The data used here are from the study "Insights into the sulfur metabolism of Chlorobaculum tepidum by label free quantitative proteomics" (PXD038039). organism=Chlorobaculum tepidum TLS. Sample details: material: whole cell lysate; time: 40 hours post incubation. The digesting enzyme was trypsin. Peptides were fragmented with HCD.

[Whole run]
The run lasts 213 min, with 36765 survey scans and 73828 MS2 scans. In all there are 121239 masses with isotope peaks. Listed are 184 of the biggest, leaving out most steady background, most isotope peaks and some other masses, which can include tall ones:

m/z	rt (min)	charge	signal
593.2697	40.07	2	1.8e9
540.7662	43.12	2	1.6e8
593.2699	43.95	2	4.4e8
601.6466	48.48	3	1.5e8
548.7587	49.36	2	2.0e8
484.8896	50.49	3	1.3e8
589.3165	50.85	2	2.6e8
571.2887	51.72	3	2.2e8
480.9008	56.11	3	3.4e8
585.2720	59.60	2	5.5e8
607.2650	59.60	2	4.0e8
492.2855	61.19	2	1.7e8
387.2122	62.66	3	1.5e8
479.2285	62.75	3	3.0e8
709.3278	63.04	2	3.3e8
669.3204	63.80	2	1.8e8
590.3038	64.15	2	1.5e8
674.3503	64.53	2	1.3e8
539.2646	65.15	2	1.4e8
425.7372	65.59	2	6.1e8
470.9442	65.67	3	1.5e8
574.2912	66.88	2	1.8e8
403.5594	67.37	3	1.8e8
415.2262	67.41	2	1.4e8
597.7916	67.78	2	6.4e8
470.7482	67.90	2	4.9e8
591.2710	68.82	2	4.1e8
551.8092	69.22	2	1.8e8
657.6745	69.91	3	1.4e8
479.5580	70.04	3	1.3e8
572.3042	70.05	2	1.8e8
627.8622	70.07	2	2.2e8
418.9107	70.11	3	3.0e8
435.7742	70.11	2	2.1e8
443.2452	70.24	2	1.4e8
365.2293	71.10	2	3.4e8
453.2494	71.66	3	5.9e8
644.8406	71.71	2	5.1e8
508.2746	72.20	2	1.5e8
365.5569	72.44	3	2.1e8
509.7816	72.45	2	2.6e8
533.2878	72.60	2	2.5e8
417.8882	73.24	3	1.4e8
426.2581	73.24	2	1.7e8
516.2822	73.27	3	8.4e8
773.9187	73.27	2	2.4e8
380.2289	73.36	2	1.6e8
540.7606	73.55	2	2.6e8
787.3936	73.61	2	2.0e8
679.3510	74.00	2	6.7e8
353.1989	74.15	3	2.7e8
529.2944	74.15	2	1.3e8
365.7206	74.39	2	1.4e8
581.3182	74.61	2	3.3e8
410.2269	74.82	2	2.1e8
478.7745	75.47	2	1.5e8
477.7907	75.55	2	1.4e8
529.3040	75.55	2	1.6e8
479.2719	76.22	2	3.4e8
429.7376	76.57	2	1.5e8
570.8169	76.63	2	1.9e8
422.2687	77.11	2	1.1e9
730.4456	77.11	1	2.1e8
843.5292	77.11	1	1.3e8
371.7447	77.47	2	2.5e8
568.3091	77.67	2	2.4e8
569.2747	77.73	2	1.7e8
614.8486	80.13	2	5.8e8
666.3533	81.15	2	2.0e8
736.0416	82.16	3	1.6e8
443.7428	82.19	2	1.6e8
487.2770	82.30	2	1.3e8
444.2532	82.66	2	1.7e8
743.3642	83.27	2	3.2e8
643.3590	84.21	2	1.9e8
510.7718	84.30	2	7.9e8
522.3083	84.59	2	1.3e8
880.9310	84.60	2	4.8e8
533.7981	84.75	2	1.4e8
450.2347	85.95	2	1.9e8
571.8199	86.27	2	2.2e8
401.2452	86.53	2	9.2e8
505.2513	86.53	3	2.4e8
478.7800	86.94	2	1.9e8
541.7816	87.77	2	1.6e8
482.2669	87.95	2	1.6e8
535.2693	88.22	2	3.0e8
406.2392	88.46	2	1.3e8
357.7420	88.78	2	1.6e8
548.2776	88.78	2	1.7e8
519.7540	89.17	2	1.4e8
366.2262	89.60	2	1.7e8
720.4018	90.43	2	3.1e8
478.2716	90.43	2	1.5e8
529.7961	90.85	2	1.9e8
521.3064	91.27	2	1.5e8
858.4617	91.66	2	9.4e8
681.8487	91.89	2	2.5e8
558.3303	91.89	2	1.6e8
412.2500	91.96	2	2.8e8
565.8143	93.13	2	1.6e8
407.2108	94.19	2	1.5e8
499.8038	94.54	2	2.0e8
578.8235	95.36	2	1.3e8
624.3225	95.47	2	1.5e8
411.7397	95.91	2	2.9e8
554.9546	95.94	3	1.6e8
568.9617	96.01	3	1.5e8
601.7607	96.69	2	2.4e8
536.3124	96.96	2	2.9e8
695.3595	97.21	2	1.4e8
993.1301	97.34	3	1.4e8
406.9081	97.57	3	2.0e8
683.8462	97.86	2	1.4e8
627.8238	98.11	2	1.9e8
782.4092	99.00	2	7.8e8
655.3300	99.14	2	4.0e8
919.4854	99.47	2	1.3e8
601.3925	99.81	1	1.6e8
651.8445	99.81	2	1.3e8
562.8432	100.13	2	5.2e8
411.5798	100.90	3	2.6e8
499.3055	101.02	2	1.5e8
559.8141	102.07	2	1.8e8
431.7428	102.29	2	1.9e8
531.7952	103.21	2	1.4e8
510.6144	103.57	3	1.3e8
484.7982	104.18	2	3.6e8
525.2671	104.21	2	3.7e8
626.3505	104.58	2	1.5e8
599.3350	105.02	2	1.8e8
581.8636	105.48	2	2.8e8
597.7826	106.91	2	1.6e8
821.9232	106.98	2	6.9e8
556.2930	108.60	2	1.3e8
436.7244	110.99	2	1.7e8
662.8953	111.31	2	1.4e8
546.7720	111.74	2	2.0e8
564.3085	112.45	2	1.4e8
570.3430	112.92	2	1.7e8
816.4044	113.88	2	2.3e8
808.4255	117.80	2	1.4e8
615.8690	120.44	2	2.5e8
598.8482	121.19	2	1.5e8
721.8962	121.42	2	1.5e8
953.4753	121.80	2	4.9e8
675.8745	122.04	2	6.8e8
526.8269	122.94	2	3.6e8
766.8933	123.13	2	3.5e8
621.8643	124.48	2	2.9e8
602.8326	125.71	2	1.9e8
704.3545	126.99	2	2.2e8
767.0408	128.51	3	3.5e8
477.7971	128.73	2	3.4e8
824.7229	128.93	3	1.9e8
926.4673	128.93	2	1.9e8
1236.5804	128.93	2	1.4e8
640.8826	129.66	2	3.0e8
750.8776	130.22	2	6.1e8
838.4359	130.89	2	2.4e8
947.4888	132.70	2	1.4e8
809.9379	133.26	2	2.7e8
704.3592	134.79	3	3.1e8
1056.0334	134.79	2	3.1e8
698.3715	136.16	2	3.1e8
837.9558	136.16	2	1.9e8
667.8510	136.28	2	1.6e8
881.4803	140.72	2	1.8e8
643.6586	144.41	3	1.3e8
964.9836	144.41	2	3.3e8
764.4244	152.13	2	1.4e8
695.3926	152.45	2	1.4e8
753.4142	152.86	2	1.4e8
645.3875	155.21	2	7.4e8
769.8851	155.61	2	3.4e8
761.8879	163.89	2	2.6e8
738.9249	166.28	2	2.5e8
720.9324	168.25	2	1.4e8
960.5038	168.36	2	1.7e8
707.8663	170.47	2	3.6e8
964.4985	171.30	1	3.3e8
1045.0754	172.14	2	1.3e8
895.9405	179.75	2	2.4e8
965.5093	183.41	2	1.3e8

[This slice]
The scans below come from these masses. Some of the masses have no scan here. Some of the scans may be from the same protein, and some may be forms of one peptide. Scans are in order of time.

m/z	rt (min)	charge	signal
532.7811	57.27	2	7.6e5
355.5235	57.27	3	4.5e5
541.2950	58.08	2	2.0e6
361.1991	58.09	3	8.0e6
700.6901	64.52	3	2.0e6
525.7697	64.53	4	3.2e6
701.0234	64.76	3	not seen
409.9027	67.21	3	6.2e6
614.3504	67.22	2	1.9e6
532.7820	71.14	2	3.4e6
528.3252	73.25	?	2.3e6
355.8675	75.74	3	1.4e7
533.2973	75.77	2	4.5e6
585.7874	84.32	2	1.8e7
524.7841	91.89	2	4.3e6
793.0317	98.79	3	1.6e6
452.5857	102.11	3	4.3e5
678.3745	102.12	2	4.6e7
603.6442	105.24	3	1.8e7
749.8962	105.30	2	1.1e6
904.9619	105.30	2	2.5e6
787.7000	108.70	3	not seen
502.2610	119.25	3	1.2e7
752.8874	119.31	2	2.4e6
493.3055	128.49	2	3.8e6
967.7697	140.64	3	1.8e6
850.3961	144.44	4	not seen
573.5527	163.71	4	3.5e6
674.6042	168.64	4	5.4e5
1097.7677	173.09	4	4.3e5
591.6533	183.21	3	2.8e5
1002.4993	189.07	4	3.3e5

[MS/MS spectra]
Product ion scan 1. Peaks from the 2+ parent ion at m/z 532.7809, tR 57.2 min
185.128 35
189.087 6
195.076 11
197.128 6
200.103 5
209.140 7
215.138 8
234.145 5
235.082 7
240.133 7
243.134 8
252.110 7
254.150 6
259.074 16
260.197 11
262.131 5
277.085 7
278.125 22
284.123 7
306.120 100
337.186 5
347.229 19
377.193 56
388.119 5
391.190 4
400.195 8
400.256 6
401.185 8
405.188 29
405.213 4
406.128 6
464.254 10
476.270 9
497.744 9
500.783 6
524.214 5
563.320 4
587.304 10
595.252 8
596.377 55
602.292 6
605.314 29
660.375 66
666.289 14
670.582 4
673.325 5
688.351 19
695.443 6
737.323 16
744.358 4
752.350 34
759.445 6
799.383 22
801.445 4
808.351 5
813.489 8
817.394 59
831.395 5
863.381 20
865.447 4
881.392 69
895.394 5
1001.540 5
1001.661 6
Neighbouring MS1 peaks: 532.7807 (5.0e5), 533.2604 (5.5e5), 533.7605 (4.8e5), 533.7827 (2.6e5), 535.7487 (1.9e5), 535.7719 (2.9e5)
What it could be:
1. (-17.03)-QGHVPVGM(+15.99)LK	secure
Protein: Trigger factor (tig, Q8KB57)
Labelled peaks:
254.150 → internal PVG
260.197 → y2
278.125 → a3
306.120 → b3
377.193 → a4
400.256 → y4-CH4SO
401.185 → internal PVGM(+15.99)
405.188 → b4
464.254 → y4
500.783 → precursor-CH4SO++
563.320 → y5
596.377 → y6-CH4SO
660.375 → y6
695.443 → y7-CH4SO
759.445 → y7
Looks chimeric with: ALEM(+15.99)EESLK, 2+, precursor 533.26. Ions: b2 185.128, y3 347.229, y4 476.270, y5 605.314, y6 752.350, y7 881.392

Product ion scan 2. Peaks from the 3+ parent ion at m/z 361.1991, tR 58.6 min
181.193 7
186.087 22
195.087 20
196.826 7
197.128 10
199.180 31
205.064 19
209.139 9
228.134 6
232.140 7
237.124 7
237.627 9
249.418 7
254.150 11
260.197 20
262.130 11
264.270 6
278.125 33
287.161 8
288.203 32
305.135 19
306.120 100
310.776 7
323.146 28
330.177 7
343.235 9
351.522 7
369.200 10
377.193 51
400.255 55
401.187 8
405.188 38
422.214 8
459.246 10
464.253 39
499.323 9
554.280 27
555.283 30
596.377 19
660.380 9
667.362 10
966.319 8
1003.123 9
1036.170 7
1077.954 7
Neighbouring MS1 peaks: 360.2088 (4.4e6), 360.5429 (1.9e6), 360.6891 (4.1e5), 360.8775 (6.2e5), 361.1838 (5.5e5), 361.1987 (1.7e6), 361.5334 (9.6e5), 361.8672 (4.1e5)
Relative to scan 1, the neutral mass is about 17.03 Da heavier. Recurring here: that scan's y2, y4 and y6. Moved by the same mass: that scan's b3 to 323.146, b4 to 422.214.
What it could be:
1. QGHVPVGM(+15.99)LK	secure
Protein: Trigger factor (tig, Q8KB57)
Labelled peaks:
186.087 → b2
254.150 → internal PVG
260.197 → y2
305.135 → b3-H2O
306.120 → b3-NH3
323.146 → b3
343.235 → y3-CH4SO
400.255 → y4-CH4SO
401.187 → internal PVGM(+15.99)
405.188 → b4-NH3
422.214 → b4
464.253 → y4
499.323 → y5-CH4SO
596.377 → y6-CH4SO
660.380 → y6

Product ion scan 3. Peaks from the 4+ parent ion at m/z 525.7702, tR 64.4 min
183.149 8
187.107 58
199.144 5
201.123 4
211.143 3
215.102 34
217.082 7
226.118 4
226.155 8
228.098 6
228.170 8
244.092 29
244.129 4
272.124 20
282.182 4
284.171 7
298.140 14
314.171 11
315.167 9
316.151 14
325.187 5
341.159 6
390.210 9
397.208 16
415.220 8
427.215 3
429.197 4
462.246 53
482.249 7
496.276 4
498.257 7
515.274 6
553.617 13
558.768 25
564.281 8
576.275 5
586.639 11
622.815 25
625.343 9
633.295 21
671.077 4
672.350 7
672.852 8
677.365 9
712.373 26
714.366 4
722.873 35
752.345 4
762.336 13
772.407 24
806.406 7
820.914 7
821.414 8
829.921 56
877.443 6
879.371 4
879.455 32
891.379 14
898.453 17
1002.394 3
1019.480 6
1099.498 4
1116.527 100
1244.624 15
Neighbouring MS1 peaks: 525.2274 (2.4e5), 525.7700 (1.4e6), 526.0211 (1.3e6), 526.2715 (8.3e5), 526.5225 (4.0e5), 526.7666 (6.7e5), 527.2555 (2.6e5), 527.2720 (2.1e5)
What it could be:
1. AGDVVDVTVKPKEEGGETNR	secure
Protein: Trigger factor (tig, Q8KB57)
Labelled peaks:
187.107 → internal DV-CO
199.144 → internal VV
201.123 → internal VT
215.102 → internal DV
226.155 → internal KP
228.170 → internal VK
244.092 → b3
272.124 → internal GDV
298.140 → internal DVT-H2O
314.171 → internal DVV
316.151 → internal DVT
390.210 → y3
415.220 → internal VDVT
429.197 → internal DVVD
482.249 → y13+++
515.274 → y14+++
553.617 → y15+++
558.768 → y10++
576.275 → y5
586.639 → y16+++
622.815 → y11++
633.295 → y6
672.350 → y12++
672.852 → y12++ isotope
714.366 → y13-NH3++
722.873 → y13++
762.336 → y7
772.407 → y14++
820.914 → y15-H2O++
821.414 → y15-NH3++
829.921 → y15++
879.455 → y16++
891.379 → y8
1019.480 → y9
1099.498 → y10-NH3
1116.527 → y10
1244.624 → y11

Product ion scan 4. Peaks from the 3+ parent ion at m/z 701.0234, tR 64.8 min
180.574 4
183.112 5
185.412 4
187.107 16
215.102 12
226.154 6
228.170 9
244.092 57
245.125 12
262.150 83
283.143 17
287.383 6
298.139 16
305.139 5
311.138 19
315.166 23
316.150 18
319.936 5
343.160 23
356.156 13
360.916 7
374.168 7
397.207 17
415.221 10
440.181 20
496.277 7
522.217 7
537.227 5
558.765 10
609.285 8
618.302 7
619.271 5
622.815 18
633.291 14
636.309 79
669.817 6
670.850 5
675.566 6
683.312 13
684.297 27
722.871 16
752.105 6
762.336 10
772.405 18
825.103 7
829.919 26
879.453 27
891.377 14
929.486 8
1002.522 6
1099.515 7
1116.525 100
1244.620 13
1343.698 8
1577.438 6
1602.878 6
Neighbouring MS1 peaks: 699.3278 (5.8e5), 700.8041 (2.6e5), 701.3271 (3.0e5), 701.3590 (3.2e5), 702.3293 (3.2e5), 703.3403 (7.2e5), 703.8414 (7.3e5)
What it could be:
1. AGDVVDVTVKPKEEGGETNR with an M+1 precursor	secure
Protein: Trigger factor (tig, Q8KB57)
Labelled peaks:
244.092 → b3
298.139 → internal DVT-H2O
315.166 → a4
316.150 → internal DVT
343.160 → b4
415.221 → internal VDVT
558.765 → y10++
622.815 → y11++
633.291 → y6
722.871 → y13++
762.336 → y7
772.405 → y14++
829.919 → y15++
879.453 → y16++
891.377 → y8
1116.525 → y10
1244.620 → y11
1343.698 → y12

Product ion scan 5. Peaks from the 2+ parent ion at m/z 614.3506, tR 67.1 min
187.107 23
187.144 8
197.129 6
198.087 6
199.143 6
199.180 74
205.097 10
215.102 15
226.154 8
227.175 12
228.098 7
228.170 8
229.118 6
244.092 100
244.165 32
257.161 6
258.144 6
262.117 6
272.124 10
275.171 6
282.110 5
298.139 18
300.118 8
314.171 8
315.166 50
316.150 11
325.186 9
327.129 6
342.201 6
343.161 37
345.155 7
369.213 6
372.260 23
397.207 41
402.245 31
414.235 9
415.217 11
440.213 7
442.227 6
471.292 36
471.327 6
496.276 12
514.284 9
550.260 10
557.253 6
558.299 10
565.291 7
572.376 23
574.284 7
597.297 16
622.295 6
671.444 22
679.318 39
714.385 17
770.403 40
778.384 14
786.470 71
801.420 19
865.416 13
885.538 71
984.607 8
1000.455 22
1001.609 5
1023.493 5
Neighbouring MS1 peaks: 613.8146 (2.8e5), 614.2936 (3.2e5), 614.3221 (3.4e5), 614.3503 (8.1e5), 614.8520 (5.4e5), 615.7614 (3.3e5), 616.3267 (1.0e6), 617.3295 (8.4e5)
Compared with scan 3, this peptide measures about 872.37 Da lighter. Shared peaks include that scan's b3. Moved by the same mass: scan 3's y10 to 244.165 (y2 here), y11 to 372.260 (y3 here).
What it could be:
1. AGDVVDVTVKPK	secure
Protein: Trigger factor (tig, Q8KB57)
Labelled peaks:
226.154 → y2-H2O
244.092 → b3
244.165 → y2
272.124 → internal GDV
298.139 → internal DVT-H2O
314.171 → internal DVV
315.166 → a4
316.150 → internal DVT
343.161 → b4
372.260 → y3
414.235 → a5
415.217 → internal VDVT
442.227 → b5
471.327 → y4
557.253 → b6
572.376 → y5
671.444 → y6
786.470 → y7
885.538 → y8
984.607 → y9
Looks chimeric with: LIDDPSDPVQK, 2+, precursor 613.82. Ions: b2 227.175, y2 275.171, b3 342.201, y4 471.292, y7 770.403, y9 1000.455

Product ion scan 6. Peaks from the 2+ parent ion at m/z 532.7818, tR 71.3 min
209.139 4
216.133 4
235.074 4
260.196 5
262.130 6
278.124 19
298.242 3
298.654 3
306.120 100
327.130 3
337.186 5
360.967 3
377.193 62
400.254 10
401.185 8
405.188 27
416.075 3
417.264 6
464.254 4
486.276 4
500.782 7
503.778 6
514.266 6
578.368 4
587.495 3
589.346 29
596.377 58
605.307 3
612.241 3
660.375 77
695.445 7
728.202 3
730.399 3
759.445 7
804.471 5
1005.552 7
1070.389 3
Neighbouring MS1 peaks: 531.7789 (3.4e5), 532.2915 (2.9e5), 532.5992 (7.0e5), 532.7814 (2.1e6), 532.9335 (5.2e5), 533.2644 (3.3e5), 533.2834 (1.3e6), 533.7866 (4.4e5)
Same precursor as scan 1, but 14 min later. The peaks in common include that scan's b3, b4, y2, y4, y6 and y7.
What it could be:
1. (-17.03)-QGHVPVGM(+15.99)LK	probable
Protein: Trigger factor (tig, Q8KB57)
Labelled peaks:
260.196 → y2
278.124 → a3
306.120 → b3
377.193 → a4
400.254 → y4-CH4SO
401.185 → internal PVGM(+15.99)
405.188 → b4
464.254 → y4
500.782 → precursor-CH4SO++
514.266 → internal PVGM(+15.99)L
596.377 → y6-CH4SO
660.375 → y6
695.445 → y7-CH4SO
759.445 → y7

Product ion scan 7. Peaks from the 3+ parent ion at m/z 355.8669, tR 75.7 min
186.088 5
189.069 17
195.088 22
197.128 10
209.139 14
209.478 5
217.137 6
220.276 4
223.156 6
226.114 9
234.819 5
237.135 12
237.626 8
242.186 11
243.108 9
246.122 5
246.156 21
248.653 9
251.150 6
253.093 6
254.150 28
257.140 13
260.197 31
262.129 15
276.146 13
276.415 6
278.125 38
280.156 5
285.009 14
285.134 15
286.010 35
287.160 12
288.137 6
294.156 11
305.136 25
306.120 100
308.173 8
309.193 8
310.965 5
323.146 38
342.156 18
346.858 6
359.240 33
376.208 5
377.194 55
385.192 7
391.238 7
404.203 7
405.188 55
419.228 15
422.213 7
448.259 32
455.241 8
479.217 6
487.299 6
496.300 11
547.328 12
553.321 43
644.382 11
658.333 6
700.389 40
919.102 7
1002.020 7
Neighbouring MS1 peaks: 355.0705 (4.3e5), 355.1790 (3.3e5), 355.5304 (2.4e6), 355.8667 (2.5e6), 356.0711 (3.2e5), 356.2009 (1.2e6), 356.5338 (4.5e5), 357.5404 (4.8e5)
Relative to scan 2, this peptide measures about 16.00 Da lighter. Recurring here: scan 2's b2, b3, b4 and y2. Shifted by that mass: that scan's y4 to 448.259, y6 to 644.382.
What it could be:
1. QGHVPVGMLK	secure
Protein: Trigger factor (tig, Q8KB57)
Labelled peaks:
186.088 → b2
242.186 → y2-H2O
254.150 → internal PVG
260.197 → y2
288.137 → internal VGM
294.156 → internal GHV
305.136 → b3-H2O
306.120 → b3-NH3
323.146 → b3
385.192 → internal PVGM
391.238 → y3
404.203 → b4-H2O
405.188 → b4-NH3
422.213 → b4
448.259 → y4
547.328 → y5
644.382 → y6
658.333 → b7-NH3
Looks chimeric with: AGVHFGHLAR, 3+, precursor 355.53. Ions: y2 246.156, y3 359.240, y4 496.300, y5 553.321, y6 700.389

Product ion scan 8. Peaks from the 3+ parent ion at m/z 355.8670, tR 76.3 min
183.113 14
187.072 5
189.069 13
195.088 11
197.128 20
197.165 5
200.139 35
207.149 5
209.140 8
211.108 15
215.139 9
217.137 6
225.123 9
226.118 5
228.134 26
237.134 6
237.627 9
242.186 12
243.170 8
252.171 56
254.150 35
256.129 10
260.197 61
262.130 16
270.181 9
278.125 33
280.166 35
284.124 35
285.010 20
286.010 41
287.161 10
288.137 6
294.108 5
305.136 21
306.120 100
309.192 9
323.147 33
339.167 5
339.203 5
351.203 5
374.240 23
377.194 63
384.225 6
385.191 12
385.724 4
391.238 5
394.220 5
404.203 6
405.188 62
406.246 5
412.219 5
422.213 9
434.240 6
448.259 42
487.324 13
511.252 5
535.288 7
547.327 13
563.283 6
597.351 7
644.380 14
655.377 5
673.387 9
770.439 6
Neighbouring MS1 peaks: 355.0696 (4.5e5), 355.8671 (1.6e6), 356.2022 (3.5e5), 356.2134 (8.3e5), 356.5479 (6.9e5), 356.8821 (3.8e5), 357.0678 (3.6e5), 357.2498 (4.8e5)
The same precursor as scan 7. Shared peaks include that scan's b3, b4, y2, y3, y4, y5 and y6.
What it could be:
1. QGHVPVGMLK	secure
Protein: Trigger factor (tig, Q8KB57)
Labelled peaks:
242.186 → y2-H2O
243.170 → y2-NH3
254.150 → internal PVG
260.197 → y2
288.137 → internal VGM
305.136 → b3-H2O
306.120 → b3-NH3
323.147 → b3
385.191 → internal PVGM
391.238 → y3
394.220 → a4
404.203 → b4-H2O
405.188 → b4-NH3
422.213 → b4
448.259 → y4
547.327 → y5
644.380 → y6

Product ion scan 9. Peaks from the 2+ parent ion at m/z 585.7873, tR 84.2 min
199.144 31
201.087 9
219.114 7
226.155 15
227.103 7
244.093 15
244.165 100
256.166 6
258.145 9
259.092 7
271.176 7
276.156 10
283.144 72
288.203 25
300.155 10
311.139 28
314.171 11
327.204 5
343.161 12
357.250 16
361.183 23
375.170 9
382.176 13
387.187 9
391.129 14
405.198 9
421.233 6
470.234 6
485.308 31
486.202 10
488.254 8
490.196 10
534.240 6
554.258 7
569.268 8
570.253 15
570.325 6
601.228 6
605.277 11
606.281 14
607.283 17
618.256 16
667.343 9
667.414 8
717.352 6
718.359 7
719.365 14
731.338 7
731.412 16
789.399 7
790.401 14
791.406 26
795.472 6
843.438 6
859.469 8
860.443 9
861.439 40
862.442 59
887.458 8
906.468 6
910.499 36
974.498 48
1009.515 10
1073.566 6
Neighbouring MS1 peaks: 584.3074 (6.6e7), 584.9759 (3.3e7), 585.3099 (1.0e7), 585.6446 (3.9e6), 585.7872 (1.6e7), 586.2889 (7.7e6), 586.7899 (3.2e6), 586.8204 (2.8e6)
What it could be:
1. YFAAIAEEEK	secure
Protein: Trigger factor (tig, Q8KB57)
Labelled peaks:
258.145 → y2-H2O
276.156 → y2
283.144 → a2
311.139 → b2
382.176 → b3
387.187 → y3-H2O
405.198 → y3
534.240 → y4
605.277 → y5
718.359 → y6
789.399 → y7
860.443 → y8

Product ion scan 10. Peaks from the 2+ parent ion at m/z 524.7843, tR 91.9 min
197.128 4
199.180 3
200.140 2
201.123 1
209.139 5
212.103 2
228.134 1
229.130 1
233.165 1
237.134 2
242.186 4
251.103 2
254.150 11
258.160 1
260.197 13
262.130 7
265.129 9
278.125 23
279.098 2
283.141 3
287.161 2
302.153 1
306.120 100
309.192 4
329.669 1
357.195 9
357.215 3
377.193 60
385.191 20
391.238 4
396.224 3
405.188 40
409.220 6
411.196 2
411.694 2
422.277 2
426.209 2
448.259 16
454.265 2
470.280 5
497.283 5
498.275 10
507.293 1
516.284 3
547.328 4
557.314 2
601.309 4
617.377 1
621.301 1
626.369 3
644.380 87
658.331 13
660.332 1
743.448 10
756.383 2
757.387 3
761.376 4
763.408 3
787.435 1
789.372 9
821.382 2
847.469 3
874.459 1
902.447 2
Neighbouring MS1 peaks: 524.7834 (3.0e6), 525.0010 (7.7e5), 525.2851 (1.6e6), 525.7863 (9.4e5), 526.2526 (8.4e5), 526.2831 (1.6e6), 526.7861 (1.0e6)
Relative to scan 1, the neutral mass is about 15.99 Da lighter. Shared peaks include that scan's b3, b4 and y2. Moved by the same mass: scan 1's y4 to 448.259, y5 to 547.328, y6 to 644.380, y7 to 743.448.
What it could be:
1. (-17.03)-QGHVPVGMLK	secure
Protein: Trigger factor (tig, Q8KB57)
Labelled peaks:
197.128 → internal VP
209.139 → internal HV-CO
237.134 → internal HV
242.186 → y2-H2O
254.150 → internal PVG
260.197 → y2
278.125 → a3
302.153 → internal GML
306.120 → b3
329.669 → b7++
377.193 → a4
385.191 → internal PVGM
391.238 → y3
405.188 → b4
448.259 → y4
498.275 → internal PVGML
547.328 → y5
601.309 → b6
644.380 → y6
658.331 → b7
743.448 → y7
761.376 → a8
789.372 → b8
874.459 → a9
902.447 → b9

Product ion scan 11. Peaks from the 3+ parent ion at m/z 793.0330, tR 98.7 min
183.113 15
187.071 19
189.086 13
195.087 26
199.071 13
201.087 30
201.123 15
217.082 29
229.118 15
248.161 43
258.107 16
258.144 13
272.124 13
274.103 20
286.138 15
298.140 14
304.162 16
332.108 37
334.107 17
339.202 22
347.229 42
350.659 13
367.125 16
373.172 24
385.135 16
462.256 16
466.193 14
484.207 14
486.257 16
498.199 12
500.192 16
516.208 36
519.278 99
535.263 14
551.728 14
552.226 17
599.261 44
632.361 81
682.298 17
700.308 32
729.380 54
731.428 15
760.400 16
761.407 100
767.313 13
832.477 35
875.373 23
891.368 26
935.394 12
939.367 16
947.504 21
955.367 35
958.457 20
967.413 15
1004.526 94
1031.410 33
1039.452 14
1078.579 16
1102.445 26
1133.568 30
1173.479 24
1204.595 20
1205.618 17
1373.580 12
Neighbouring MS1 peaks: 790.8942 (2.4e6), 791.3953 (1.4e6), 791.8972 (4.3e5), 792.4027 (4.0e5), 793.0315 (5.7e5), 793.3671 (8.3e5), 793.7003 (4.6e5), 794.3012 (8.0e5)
What it could be:
1. GHGTM(+15.99)VTSEDAAAEGDTVIGDVTK	secure
Protein: Trigger factor (tig, Q8KB57)
Labelled peaks:
183.113 → internal VT-H2O
187.071 → internal DA
189.086 → internal TS
195.087 → b2
199.071 → internal SE-H2O
201.087 → internal AE
201.123 → internal VT
217.082 → internal SE
248.161 → y2
258.107 → internal DAA
272.124 → internal AAE
274.103 → internal GDT
286.138 → internal IGD
332.108 → internal SED
347.229 → y3
350.659 → b7++
373.172 → internal GDTV
462.256 → y4
500.192 → b5
516.208 → b10++
519.278 → y5
535.263 → b6-CH4SO
551.728 → b11++
552.226 → b11++ isotope
599.261 → b6
632.361 → y6
682.298 → b7-H2O
700.308 → b7
731.428 → y7
832.477 → y8
947.504 → y9
967.413 → b10-CH4SO
1004.526 → y10
1031.410 → b10
1102.445 → b11
1133.568 → y11
1173.479 → b12
1204.595 → y12

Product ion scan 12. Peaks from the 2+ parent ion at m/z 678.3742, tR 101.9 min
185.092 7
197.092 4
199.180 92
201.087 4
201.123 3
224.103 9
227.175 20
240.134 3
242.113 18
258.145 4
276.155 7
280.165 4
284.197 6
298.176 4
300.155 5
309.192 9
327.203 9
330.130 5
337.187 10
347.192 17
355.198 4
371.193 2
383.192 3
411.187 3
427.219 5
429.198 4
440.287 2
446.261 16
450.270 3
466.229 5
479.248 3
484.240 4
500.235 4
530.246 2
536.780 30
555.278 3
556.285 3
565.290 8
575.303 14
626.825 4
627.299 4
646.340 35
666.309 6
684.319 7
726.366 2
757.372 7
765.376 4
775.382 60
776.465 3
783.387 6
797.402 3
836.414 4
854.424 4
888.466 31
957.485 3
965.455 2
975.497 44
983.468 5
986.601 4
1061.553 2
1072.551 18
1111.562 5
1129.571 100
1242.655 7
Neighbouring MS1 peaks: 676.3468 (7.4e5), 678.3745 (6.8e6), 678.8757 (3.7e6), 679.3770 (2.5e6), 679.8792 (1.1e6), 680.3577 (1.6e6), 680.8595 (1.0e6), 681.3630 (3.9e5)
What it could be:
1. IIGPSIEAEVAEK	secure
Protein: Trigger factor (tig, Q8KB57)
Labelled peaks:
185.092 → internal PS
199.180 → a2
201.087 → internal EA
201.123 → internal SI
224.103 → internal GPS-H2O
227.175 → b2
242.113 → internal GPS
258.145 → y2-H2O
276.155 → y2
280.165 → internal PSI-H2O
284.197 → b3
298.176 → internal PSI
300.155 → internal AEV
330.130 → internal EAE
347.192 → y3
355.198 → internal IGPS
371.193 → internal AEVA
427.219 → internal PSIE
429.198 → internal EAEV
446.261 → y4
450.270 → b5-H2O
479.248 → y9-H2O++
536.780 → y10++
556.285 → y11-H2O++
565.290 → y11++
575.303 → y5
627.299 → internal PSIEAE
646.340 → y6
757.372 → y7-H2O
775.382 → y7
888.466 → y8
957.485 → y9-H2O
975.497 → y9
1072.551 → y10
1111.562 → y11-H2O
1129.571 → y11
1242.655 → y12

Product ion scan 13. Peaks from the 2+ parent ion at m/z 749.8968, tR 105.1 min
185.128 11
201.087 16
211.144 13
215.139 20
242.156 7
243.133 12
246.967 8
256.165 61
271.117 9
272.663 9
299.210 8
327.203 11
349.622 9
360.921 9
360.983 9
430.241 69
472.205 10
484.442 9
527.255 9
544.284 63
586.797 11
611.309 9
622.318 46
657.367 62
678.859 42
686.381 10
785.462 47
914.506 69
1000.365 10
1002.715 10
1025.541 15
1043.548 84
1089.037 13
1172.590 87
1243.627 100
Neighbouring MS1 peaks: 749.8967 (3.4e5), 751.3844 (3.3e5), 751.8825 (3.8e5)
What it could be:
1. AAIAEEEKINPASR	secure
Protein: Trigger factor (tig, Q8KB57)
Labelled peaks:
185.128 → internal AI
201.087 → internal AE
256.165 → b3
299.210 → a4
327.203 → b4
430.241 → y4
527.255 → y5-NH3
544.284 → y5
586.797 → y10++
622.318 → y11++
657.367 → y6
678.859 → y12++
785.462 → y7
914.506 → y8
1025.541 → y9-H2O
1043.548 → y9
1172.590 → y10
1243.627 → y11

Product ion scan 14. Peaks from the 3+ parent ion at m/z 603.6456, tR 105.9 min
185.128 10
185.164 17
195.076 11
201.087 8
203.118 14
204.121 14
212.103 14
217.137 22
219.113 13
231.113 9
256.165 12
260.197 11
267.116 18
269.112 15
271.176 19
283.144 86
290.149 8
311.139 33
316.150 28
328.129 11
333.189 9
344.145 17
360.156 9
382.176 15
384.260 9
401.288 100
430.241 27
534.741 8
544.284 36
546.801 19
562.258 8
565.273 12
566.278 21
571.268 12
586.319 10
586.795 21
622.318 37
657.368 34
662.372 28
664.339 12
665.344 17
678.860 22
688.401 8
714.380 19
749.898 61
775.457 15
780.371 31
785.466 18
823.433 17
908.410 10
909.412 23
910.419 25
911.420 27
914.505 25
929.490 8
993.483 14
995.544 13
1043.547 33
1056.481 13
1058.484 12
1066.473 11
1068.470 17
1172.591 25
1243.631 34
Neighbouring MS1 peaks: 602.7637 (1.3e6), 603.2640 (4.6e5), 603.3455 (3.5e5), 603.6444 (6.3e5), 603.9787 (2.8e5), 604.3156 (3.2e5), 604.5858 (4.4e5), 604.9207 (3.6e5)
Against scan 13, this peptide measures about 310.14 Da heavier. The peaks in common include scan 13's y7, y8, y9, y10, y10++, y11, y11++ and y12++.
What it could be:
1. YFAAIAEEEKINPASR	secure
Protein: Trigger factor (tig, Q8KB57)
Labelled peaks:
185.128 → internal AI
201.087 → internal AE
212.103 → internal NP
219.113 → internal FA
256.165 → internal AAI
283.144 → a2
290.149 → internal FAA
311.139 → b2
333.189 → y3
382.176 → b3
430.241 → y4
544.284 → y5
586.795 → y10++
622.318 → y11++
657.368 → y6
678.860 → y12++
714.380 → y13++
749.898 → y14++
785.466 → y7
823.433 → y15++
914.505 → y8
1043.547 → y9
1172.591 → y10
1243.631 → y11

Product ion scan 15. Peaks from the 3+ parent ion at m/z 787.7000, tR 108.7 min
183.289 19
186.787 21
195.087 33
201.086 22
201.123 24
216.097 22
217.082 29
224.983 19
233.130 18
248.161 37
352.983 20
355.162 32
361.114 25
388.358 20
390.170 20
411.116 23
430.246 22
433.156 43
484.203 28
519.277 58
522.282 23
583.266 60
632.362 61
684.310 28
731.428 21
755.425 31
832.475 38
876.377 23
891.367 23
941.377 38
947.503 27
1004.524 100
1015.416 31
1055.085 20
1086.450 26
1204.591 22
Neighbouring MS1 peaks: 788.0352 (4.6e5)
Against scan 11, the neutral mass is about 16.00 Da lighter. The peaks in common include that scan's y2, y5, y6, y7, y8, y9, y10 and y12. Shifted by that mass: that scan's b5 to 484.203, b6 to 583.266, b7 to 684.310, b10 to 1015.416, b11 to 1086.450.
What it could be:
1. GHGTMVTSEDAAAEGDTVIGDVTK	secure
Protein: Trigger factor (tig, Q8KB57)
Labelled peaks:
195.087 → b2
201.086 → internal AE
201.123 → internal VT
217.082 → internal SE
248.161 → y2
433.156 → internal TSED
484.203 → b5
519.277 → y5
583.266 → b6
632.362 → y6
684.310 → b7
731.428 → y7
832.475 → y8
947.503 → y9
1004.524 → y10
1015.416 → b10
1086.450 → b11
1204.591 → y12

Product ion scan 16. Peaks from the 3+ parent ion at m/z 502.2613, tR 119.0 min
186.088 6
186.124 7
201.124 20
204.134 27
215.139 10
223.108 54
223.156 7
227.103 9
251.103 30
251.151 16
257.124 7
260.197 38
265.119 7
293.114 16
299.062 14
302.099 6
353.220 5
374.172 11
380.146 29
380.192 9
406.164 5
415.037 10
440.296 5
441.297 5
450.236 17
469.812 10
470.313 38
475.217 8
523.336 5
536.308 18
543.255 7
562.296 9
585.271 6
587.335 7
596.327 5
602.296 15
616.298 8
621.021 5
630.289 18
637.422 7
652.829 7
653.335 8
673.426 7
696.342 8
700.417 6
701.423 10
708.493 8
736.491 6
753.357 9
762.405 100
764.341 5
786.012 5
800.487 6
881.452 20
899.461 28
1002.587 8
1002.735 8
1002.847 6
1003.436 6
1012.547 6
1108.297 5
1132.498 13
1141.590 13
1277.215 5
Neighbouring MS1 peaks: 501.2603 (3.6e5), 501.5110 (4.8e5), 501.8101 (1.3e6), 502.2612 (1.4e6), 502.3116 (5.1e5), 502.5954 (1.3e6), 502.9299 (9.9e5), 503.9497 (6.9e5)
What it could be:
1. ISYEIHPEFELK	secure
Protein: Trigger factor (tig, Q8KB57)
Labelled peaks:
201.124 → b2
260.197 → y2
374.172 → internal PEF
380.146 → internal SYE
380.192 → internal EIH
406.164 → internal EFE
450.236 → y7++
475.217 → b4-H2O
536.308 → y4
543.255 → internal YEIH
562.296 → y9-H2O++
616.298 → internal PEFEL
652.829 → y10++
653.335 → y10++ isotope
696.342 → y11++
762.405 → y6
881.452 → y7-H2O
899.461 → y7
1012.547 → y8
1141.590 → y9

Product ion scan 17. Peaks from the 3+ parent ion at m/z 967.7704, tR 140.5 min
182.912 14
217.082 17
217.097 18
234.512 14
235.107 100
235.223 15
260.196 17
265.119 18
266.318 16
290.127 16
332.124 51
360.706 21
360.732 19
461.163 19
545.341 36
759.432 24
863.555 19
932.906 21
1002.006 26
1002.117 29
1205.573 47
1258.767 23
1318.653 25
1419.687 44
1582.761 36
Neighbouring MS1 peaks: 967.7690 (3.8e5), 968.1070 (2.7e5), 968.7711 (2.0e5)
What it could be:
1. DFSEYTFTQAEYTISDEDVDREIK	probable
Protein: Trigger factor (tig, Q8KB57)
Labelled peaks:
217.082 → internal SE
235.107 → a2
260.196 → y2
265.119 → internal YT
332.124 → b3-H2O
461.163 → b4-H2O
545.341 → y4
759.432 → y6
1205.573 → y10
1318.653 → y11
1419.687 → y12
1582.761 → y13

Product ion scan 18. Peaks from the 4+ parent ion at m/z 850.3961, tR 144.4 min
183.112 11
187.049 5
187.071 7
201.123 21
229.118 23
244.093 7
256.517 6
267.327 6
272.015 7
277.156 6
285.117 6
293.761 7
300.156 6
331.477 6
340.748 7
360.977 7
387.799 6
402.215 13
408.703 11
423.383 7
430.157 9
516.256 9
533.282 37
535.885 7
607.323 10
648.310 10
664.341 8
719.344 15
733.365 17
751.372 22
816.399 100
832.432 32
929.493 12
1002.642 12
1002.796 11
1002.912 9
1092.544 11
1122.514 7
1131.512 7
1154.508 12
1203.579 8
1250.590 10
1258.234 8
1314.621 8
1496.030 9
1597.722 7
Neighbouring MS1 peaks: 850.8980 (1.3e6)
What it could be:
1. LDADGADIEGSKNENHHFNLEYLPADNPFR	probable
Protein: Trigger factor (tig, Q8KB57)
Labelled peaks:
187.071 → internal DA
201.123 → a2
229.118 → b2
244.093 → internal NE
277.156 → internal YL
300.156 → b3
402.215 → y3-NH3
408.703 → y7++
516.256 → y4-NH3
533.282 → y4
648.310 → y5
719.344 → y6
816.399 → y7
1092.544 → y9
1203.579 → y10-H2O
1314.621 → y22++

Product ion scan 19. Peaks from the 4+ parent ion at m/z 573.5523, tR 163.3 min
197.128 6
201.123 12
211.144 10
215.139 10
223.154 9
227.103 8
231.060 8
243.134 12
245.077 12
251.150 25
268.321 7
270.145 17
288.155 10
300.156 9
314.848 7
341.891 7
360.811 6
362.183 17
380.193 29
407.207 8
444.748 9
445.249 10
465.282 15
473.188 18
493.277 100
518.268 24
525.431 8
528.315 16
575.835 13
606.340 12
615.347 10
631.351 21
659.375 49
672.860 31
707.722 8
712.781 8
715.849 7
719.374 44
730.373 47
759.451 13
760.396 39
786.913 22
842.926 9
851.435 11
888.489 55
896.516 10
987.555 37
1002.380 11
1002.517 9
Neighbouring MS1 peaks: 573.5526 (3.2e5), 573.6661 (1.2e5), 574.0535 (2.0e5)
What it could be:
1. HLELPELDDELVKEISQQR	secure
Protein: Trigger factor (tig, Q8KB57)
Labelled peaks:
201.123 → internal IS
211.144 → internal LP
215.139 → internal LE-CO
223.154 → a2
227.103 → internal PE
231.060 → internal DD
243.134 → internal LE
245.077 → internal DE
251.150 → b2
362.183 → b3-H2O
380.193 → b3
444.748 → y7++
445.249 → y7++ isotope
465.282 → a4
473.188 → internal ELDD
493.277 → b4
518.268 → y4
606.340 → y10-H2O++
615.347 → y10++
631.351 → y5
672.860 → y11++
719.374 → b6
730.373 → y12++
760.396 → y6
786.913 → y13++
842.926 → y14-NH3++
851.435 → y14++
888.489 → y7
987.555 → y8

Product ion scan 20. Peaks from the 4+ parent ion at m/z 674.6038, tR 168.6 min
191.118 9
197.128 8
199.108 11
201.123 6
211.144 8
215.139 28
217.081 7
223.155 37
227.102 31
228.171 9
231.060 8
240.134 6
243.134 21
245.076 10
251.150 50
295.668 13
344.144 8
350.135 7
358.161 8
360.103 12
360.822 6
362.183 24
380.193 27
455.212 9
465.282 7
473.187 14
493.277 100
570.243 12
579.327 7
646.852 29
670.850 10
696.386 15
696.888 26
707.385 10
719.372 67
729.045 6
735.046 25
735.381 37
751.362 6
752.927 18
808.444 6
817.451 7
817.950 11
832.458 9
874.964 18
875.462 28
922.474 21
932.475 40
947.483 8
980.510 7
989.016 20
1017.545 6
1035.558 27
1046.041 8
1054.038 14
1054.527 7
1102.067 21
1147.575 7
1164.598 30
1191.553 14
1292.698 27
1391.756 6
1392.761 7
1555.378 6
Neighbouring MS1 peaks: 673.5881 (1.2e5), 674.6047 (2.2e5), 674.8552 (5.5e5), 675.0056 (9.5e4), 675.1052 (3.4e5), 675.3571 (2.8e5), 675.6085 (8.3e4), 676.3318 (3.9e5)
Against scan 19, this peptide measures about 404.21 Da heavier. Recurring here: that scan's b2, b3, b4 and b6. Shifted by that mass, divided by the ion's charge: scan 19's y4 to 922.474 (y7 here), y5 to 1035.558 (y8 here), y6 to 1164.598 (y9 here), y7 to 1292.698 (y10 here), y7++ to 646.852 (y10++ here).
What it could be:
1. HLELPELDDELVKEISQQRFEK	secure
Protein: Trigger factor (tig, Q8KB57)
Labelled peaks:
199.108 → internal PE-CO
201.123 → internal IS
211.144 → internal LP
215.139 → internal LE-CO
217.081 → internal DE-CO
223.155 → a2
227.102 → internal PE
228.171 → internal VK
231.060 → internal DD
243.134 → internal LE
245.076 → internal DE
251.150 → b2
295.668 → b5++
344.144 → internal LDD
358.161 → internal ELD
360.103 → internal DDE
362.183 → b3-H2O
380.193 → b3
455.212 → internal PELD
465.282 → a4
473.187 → internal ELDD
493.277 → b4
570.243 → internal PELDD
579.327 → y4
646.852 → y10++
696.386 → y11++
707.385 → y5
719.372 → b6
735.046 → y18+++
735.381 → y18+++ isotope
752.927 → y12++
808.444 → y13-H2O++
817.451 → y13++
817.950 → y13++ isotope
832.458 → b7
874.964 → y14++
875.462 → y14++ isotope
922.474 → y7
932.475 → y15++
947.483 → b8
980.510 → y16-NH3++
989.016 → y16++
1017.545 → y8-H2O
1035.558 → y8
1102.067 → y18++
1147.575 → y9-NH3
1164.598 → y9
1191.553 → b10
1292.698 → y10
1391.756 → y11
1392.761 → y11 isotope

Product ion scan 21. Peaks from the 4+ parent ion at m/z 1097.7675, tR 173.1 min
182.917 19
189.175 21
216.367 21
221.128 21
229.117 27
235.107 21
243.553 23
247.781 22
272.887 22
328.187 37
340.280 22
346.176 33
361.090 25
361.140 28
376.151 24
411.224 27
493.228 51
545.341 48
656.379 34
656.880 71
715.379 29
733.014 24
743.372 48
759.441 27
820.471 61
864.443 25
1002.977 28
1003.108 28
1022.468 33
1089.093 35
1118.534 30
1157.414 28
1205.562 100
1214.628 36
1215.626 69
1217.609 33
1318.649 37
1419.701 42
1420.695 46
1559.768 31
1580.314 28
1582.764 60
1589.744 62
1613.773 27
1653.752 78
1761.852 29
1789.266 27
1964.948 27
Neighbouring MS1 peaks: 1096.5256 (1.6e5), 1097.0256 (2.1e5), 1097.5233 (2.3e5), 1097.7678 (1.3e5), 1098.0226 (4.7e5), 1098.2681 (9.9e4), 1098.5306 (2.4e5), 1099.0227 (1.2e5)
What it could be:
1. ISYEIHPEFELKDFSEYTFTQAEYTISDEDVDREIK with an M+1 precursor	probable
Protein: Trigger factor (tig, Q8KB57)
Labelled peaks:
346.176 → b3-H2O
493.228 → b4
545.341 → y4
715.379 → a6
743.372 → b6
759.441 → y6
1118.534 → y9
1205.562 → y10
1318.649 → y11
1419.701 → y12
1420.695 → y12 isotope
1582.764 → y13
1964.948 → b16

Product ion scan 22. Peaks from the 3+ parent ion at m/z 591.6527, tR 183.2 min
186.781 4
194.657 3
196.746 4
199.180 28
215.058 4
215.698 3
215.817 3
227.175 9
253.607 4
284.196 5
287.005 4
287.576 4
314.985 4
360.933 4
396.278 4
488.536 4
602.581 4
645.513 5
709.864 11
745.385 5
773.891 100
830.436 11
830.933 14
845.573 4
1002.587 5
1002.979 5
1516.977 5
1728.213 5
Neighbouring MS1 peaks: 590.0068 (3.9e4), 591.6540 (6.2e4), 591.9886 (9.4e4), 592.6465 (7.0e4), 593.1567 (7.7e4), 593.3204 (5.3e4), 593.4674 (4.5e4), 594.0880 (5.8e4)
Relative to scan 12, the neutral mass is about 417.20 Da heavier. Shared peaks include scan 12's b2 and b3. Moved by the same mass, divided by the ion's charge: scan 12's y10++ to 745.385 (y14++ here), y11++ to 773.891 (y15++ here).
What it could be:
1. IIGPSIEAEVAEKMASK	uncertain
Protein: Trigger factor (tig, Q8KB57), if the peptide is right
Labelled peaks:
199.180 → a2
227.175 → b2
284.196 → b3
745.385 → y14++
773.891 → y15++
830.436 → y16++
830.933 → y16++ isotope

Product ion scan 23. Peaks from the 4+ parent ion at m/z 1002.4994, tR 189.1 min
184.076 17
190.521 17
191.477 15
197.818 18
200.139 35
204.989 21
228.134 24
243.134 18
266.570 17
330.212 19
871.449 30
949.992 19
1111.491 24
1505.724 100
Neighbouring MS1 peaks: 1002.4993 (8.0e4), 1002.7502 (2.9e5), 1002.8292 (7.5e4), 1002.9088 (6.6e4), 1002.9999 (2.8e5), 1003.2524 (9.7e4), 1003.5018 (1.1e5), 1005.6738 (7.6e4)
What it could be:
1. NITNVSEIAQELEIILTAEEYQPEYDQQLEEARK	uncertain
Protein: Trigger factor (tig, Q8KB57), if the peptide is right
Labelled peaks:
200.139 → a2
228.134 → b2
243.134 → internal EI
871.449 → b8
1505.724 → y12

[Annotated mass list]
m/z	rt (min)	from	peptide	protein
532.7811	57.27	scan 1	(-17.03)-QGHVPVGM(+15.99)LK	tig
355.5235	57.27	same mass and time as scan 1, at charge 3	(-17.03)-QGHVPVGM(+15.99)LK	tig
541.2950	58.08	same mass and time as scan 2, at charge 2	QGHVPVGM(+15.99)LK	tig
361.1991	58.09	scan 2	QGHVPVGM(+15.99)LK	tig
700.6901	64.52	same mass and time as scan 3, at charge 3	AGDVVDVTVKPKEEGGETNR	tig
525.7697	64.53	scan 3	AGDVVDVTVKPKEEGGETNR	tig
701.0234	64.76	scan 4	AGDVVDVTVKPKEEGGETNR with an M+1 precursor	tig
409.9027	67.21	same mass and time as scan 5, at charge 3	AGDVVDVTVKPK	tig
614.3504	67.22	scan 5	AGDVVDVTVKPK	tig
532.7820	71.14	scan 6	(-17.03)-QGHVPVGM(+15.99)LK	tig
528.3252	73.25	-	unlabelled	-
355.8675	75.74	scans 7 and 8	QGHVPVGMLK	tig
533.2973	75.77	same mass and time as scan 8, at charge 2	QGHVPVGMLK	tig
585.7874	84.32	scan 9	YFAAIAEEEK	tig
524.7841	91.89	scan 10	(-17.03)-QGHVPVGMLK	tig
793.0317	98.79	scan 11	GHGTM(+15.99)VTSEDAAAEGDTVIGDVTK	tig
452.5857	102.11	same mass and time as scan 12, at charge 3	IIGPSIEAEVAEK	tig
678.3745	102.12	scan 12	IIGPSIEAEVAEK	tig
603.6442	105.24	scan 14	YFAAIAEEEKINPASR	tig
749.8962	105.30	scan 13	AAIAEEEKINPASR	tig
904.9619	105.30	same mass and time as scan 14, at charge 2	YFAAIAEEEKINPASR	tig
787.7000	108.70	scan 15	GHGTMVTSEDAAAEGDTVIGDVTK	tig
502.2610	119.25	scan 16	ISYEIHPEFELK	tig
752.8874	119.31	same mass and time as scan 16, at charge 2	ISYEIHPEFELK	tig
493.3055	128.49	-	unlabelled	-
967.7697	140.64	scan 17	DFSEYTFTQAEYTISDEDVDREIK	tig
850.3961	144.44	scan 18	LDADGADIEGSKNENHHFNLEYLPADNPFR	tig
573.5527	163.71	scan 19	HLELPELDDELVKEISQQR	tig
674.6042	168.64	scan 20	HLELPELDDELVKEISQQRFEK	tig
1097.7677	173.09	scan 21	ISYEIHPEFELKDFSEYTFTQAEYTISDEDVDREIK with an M+1 precursor	tig
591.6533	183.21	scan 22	IIGPSIEAEVAEKMASK (uncertain)	tig, if the peptide is right
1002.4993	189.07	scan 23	NITNVSEIAQELEIILTAEEYQPEYDQQLEEARK (uncertain)	tig, if the peptide is right

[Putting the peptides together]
- Scans 1, 2, 3, 4, 5, 6, 7, 8, 9, 10, 11, 12, 13, 14, 15, 16, 17, 18, 19, 20 and 21: 14 peptides of Trigger factor (tig, Q8KB57). These scans cover residues 46-55, 57-69, 74-89, 106-141, 146-199, 207-226 and 236-257 of its 426 residues. Scans 22 and 23 may belong here too.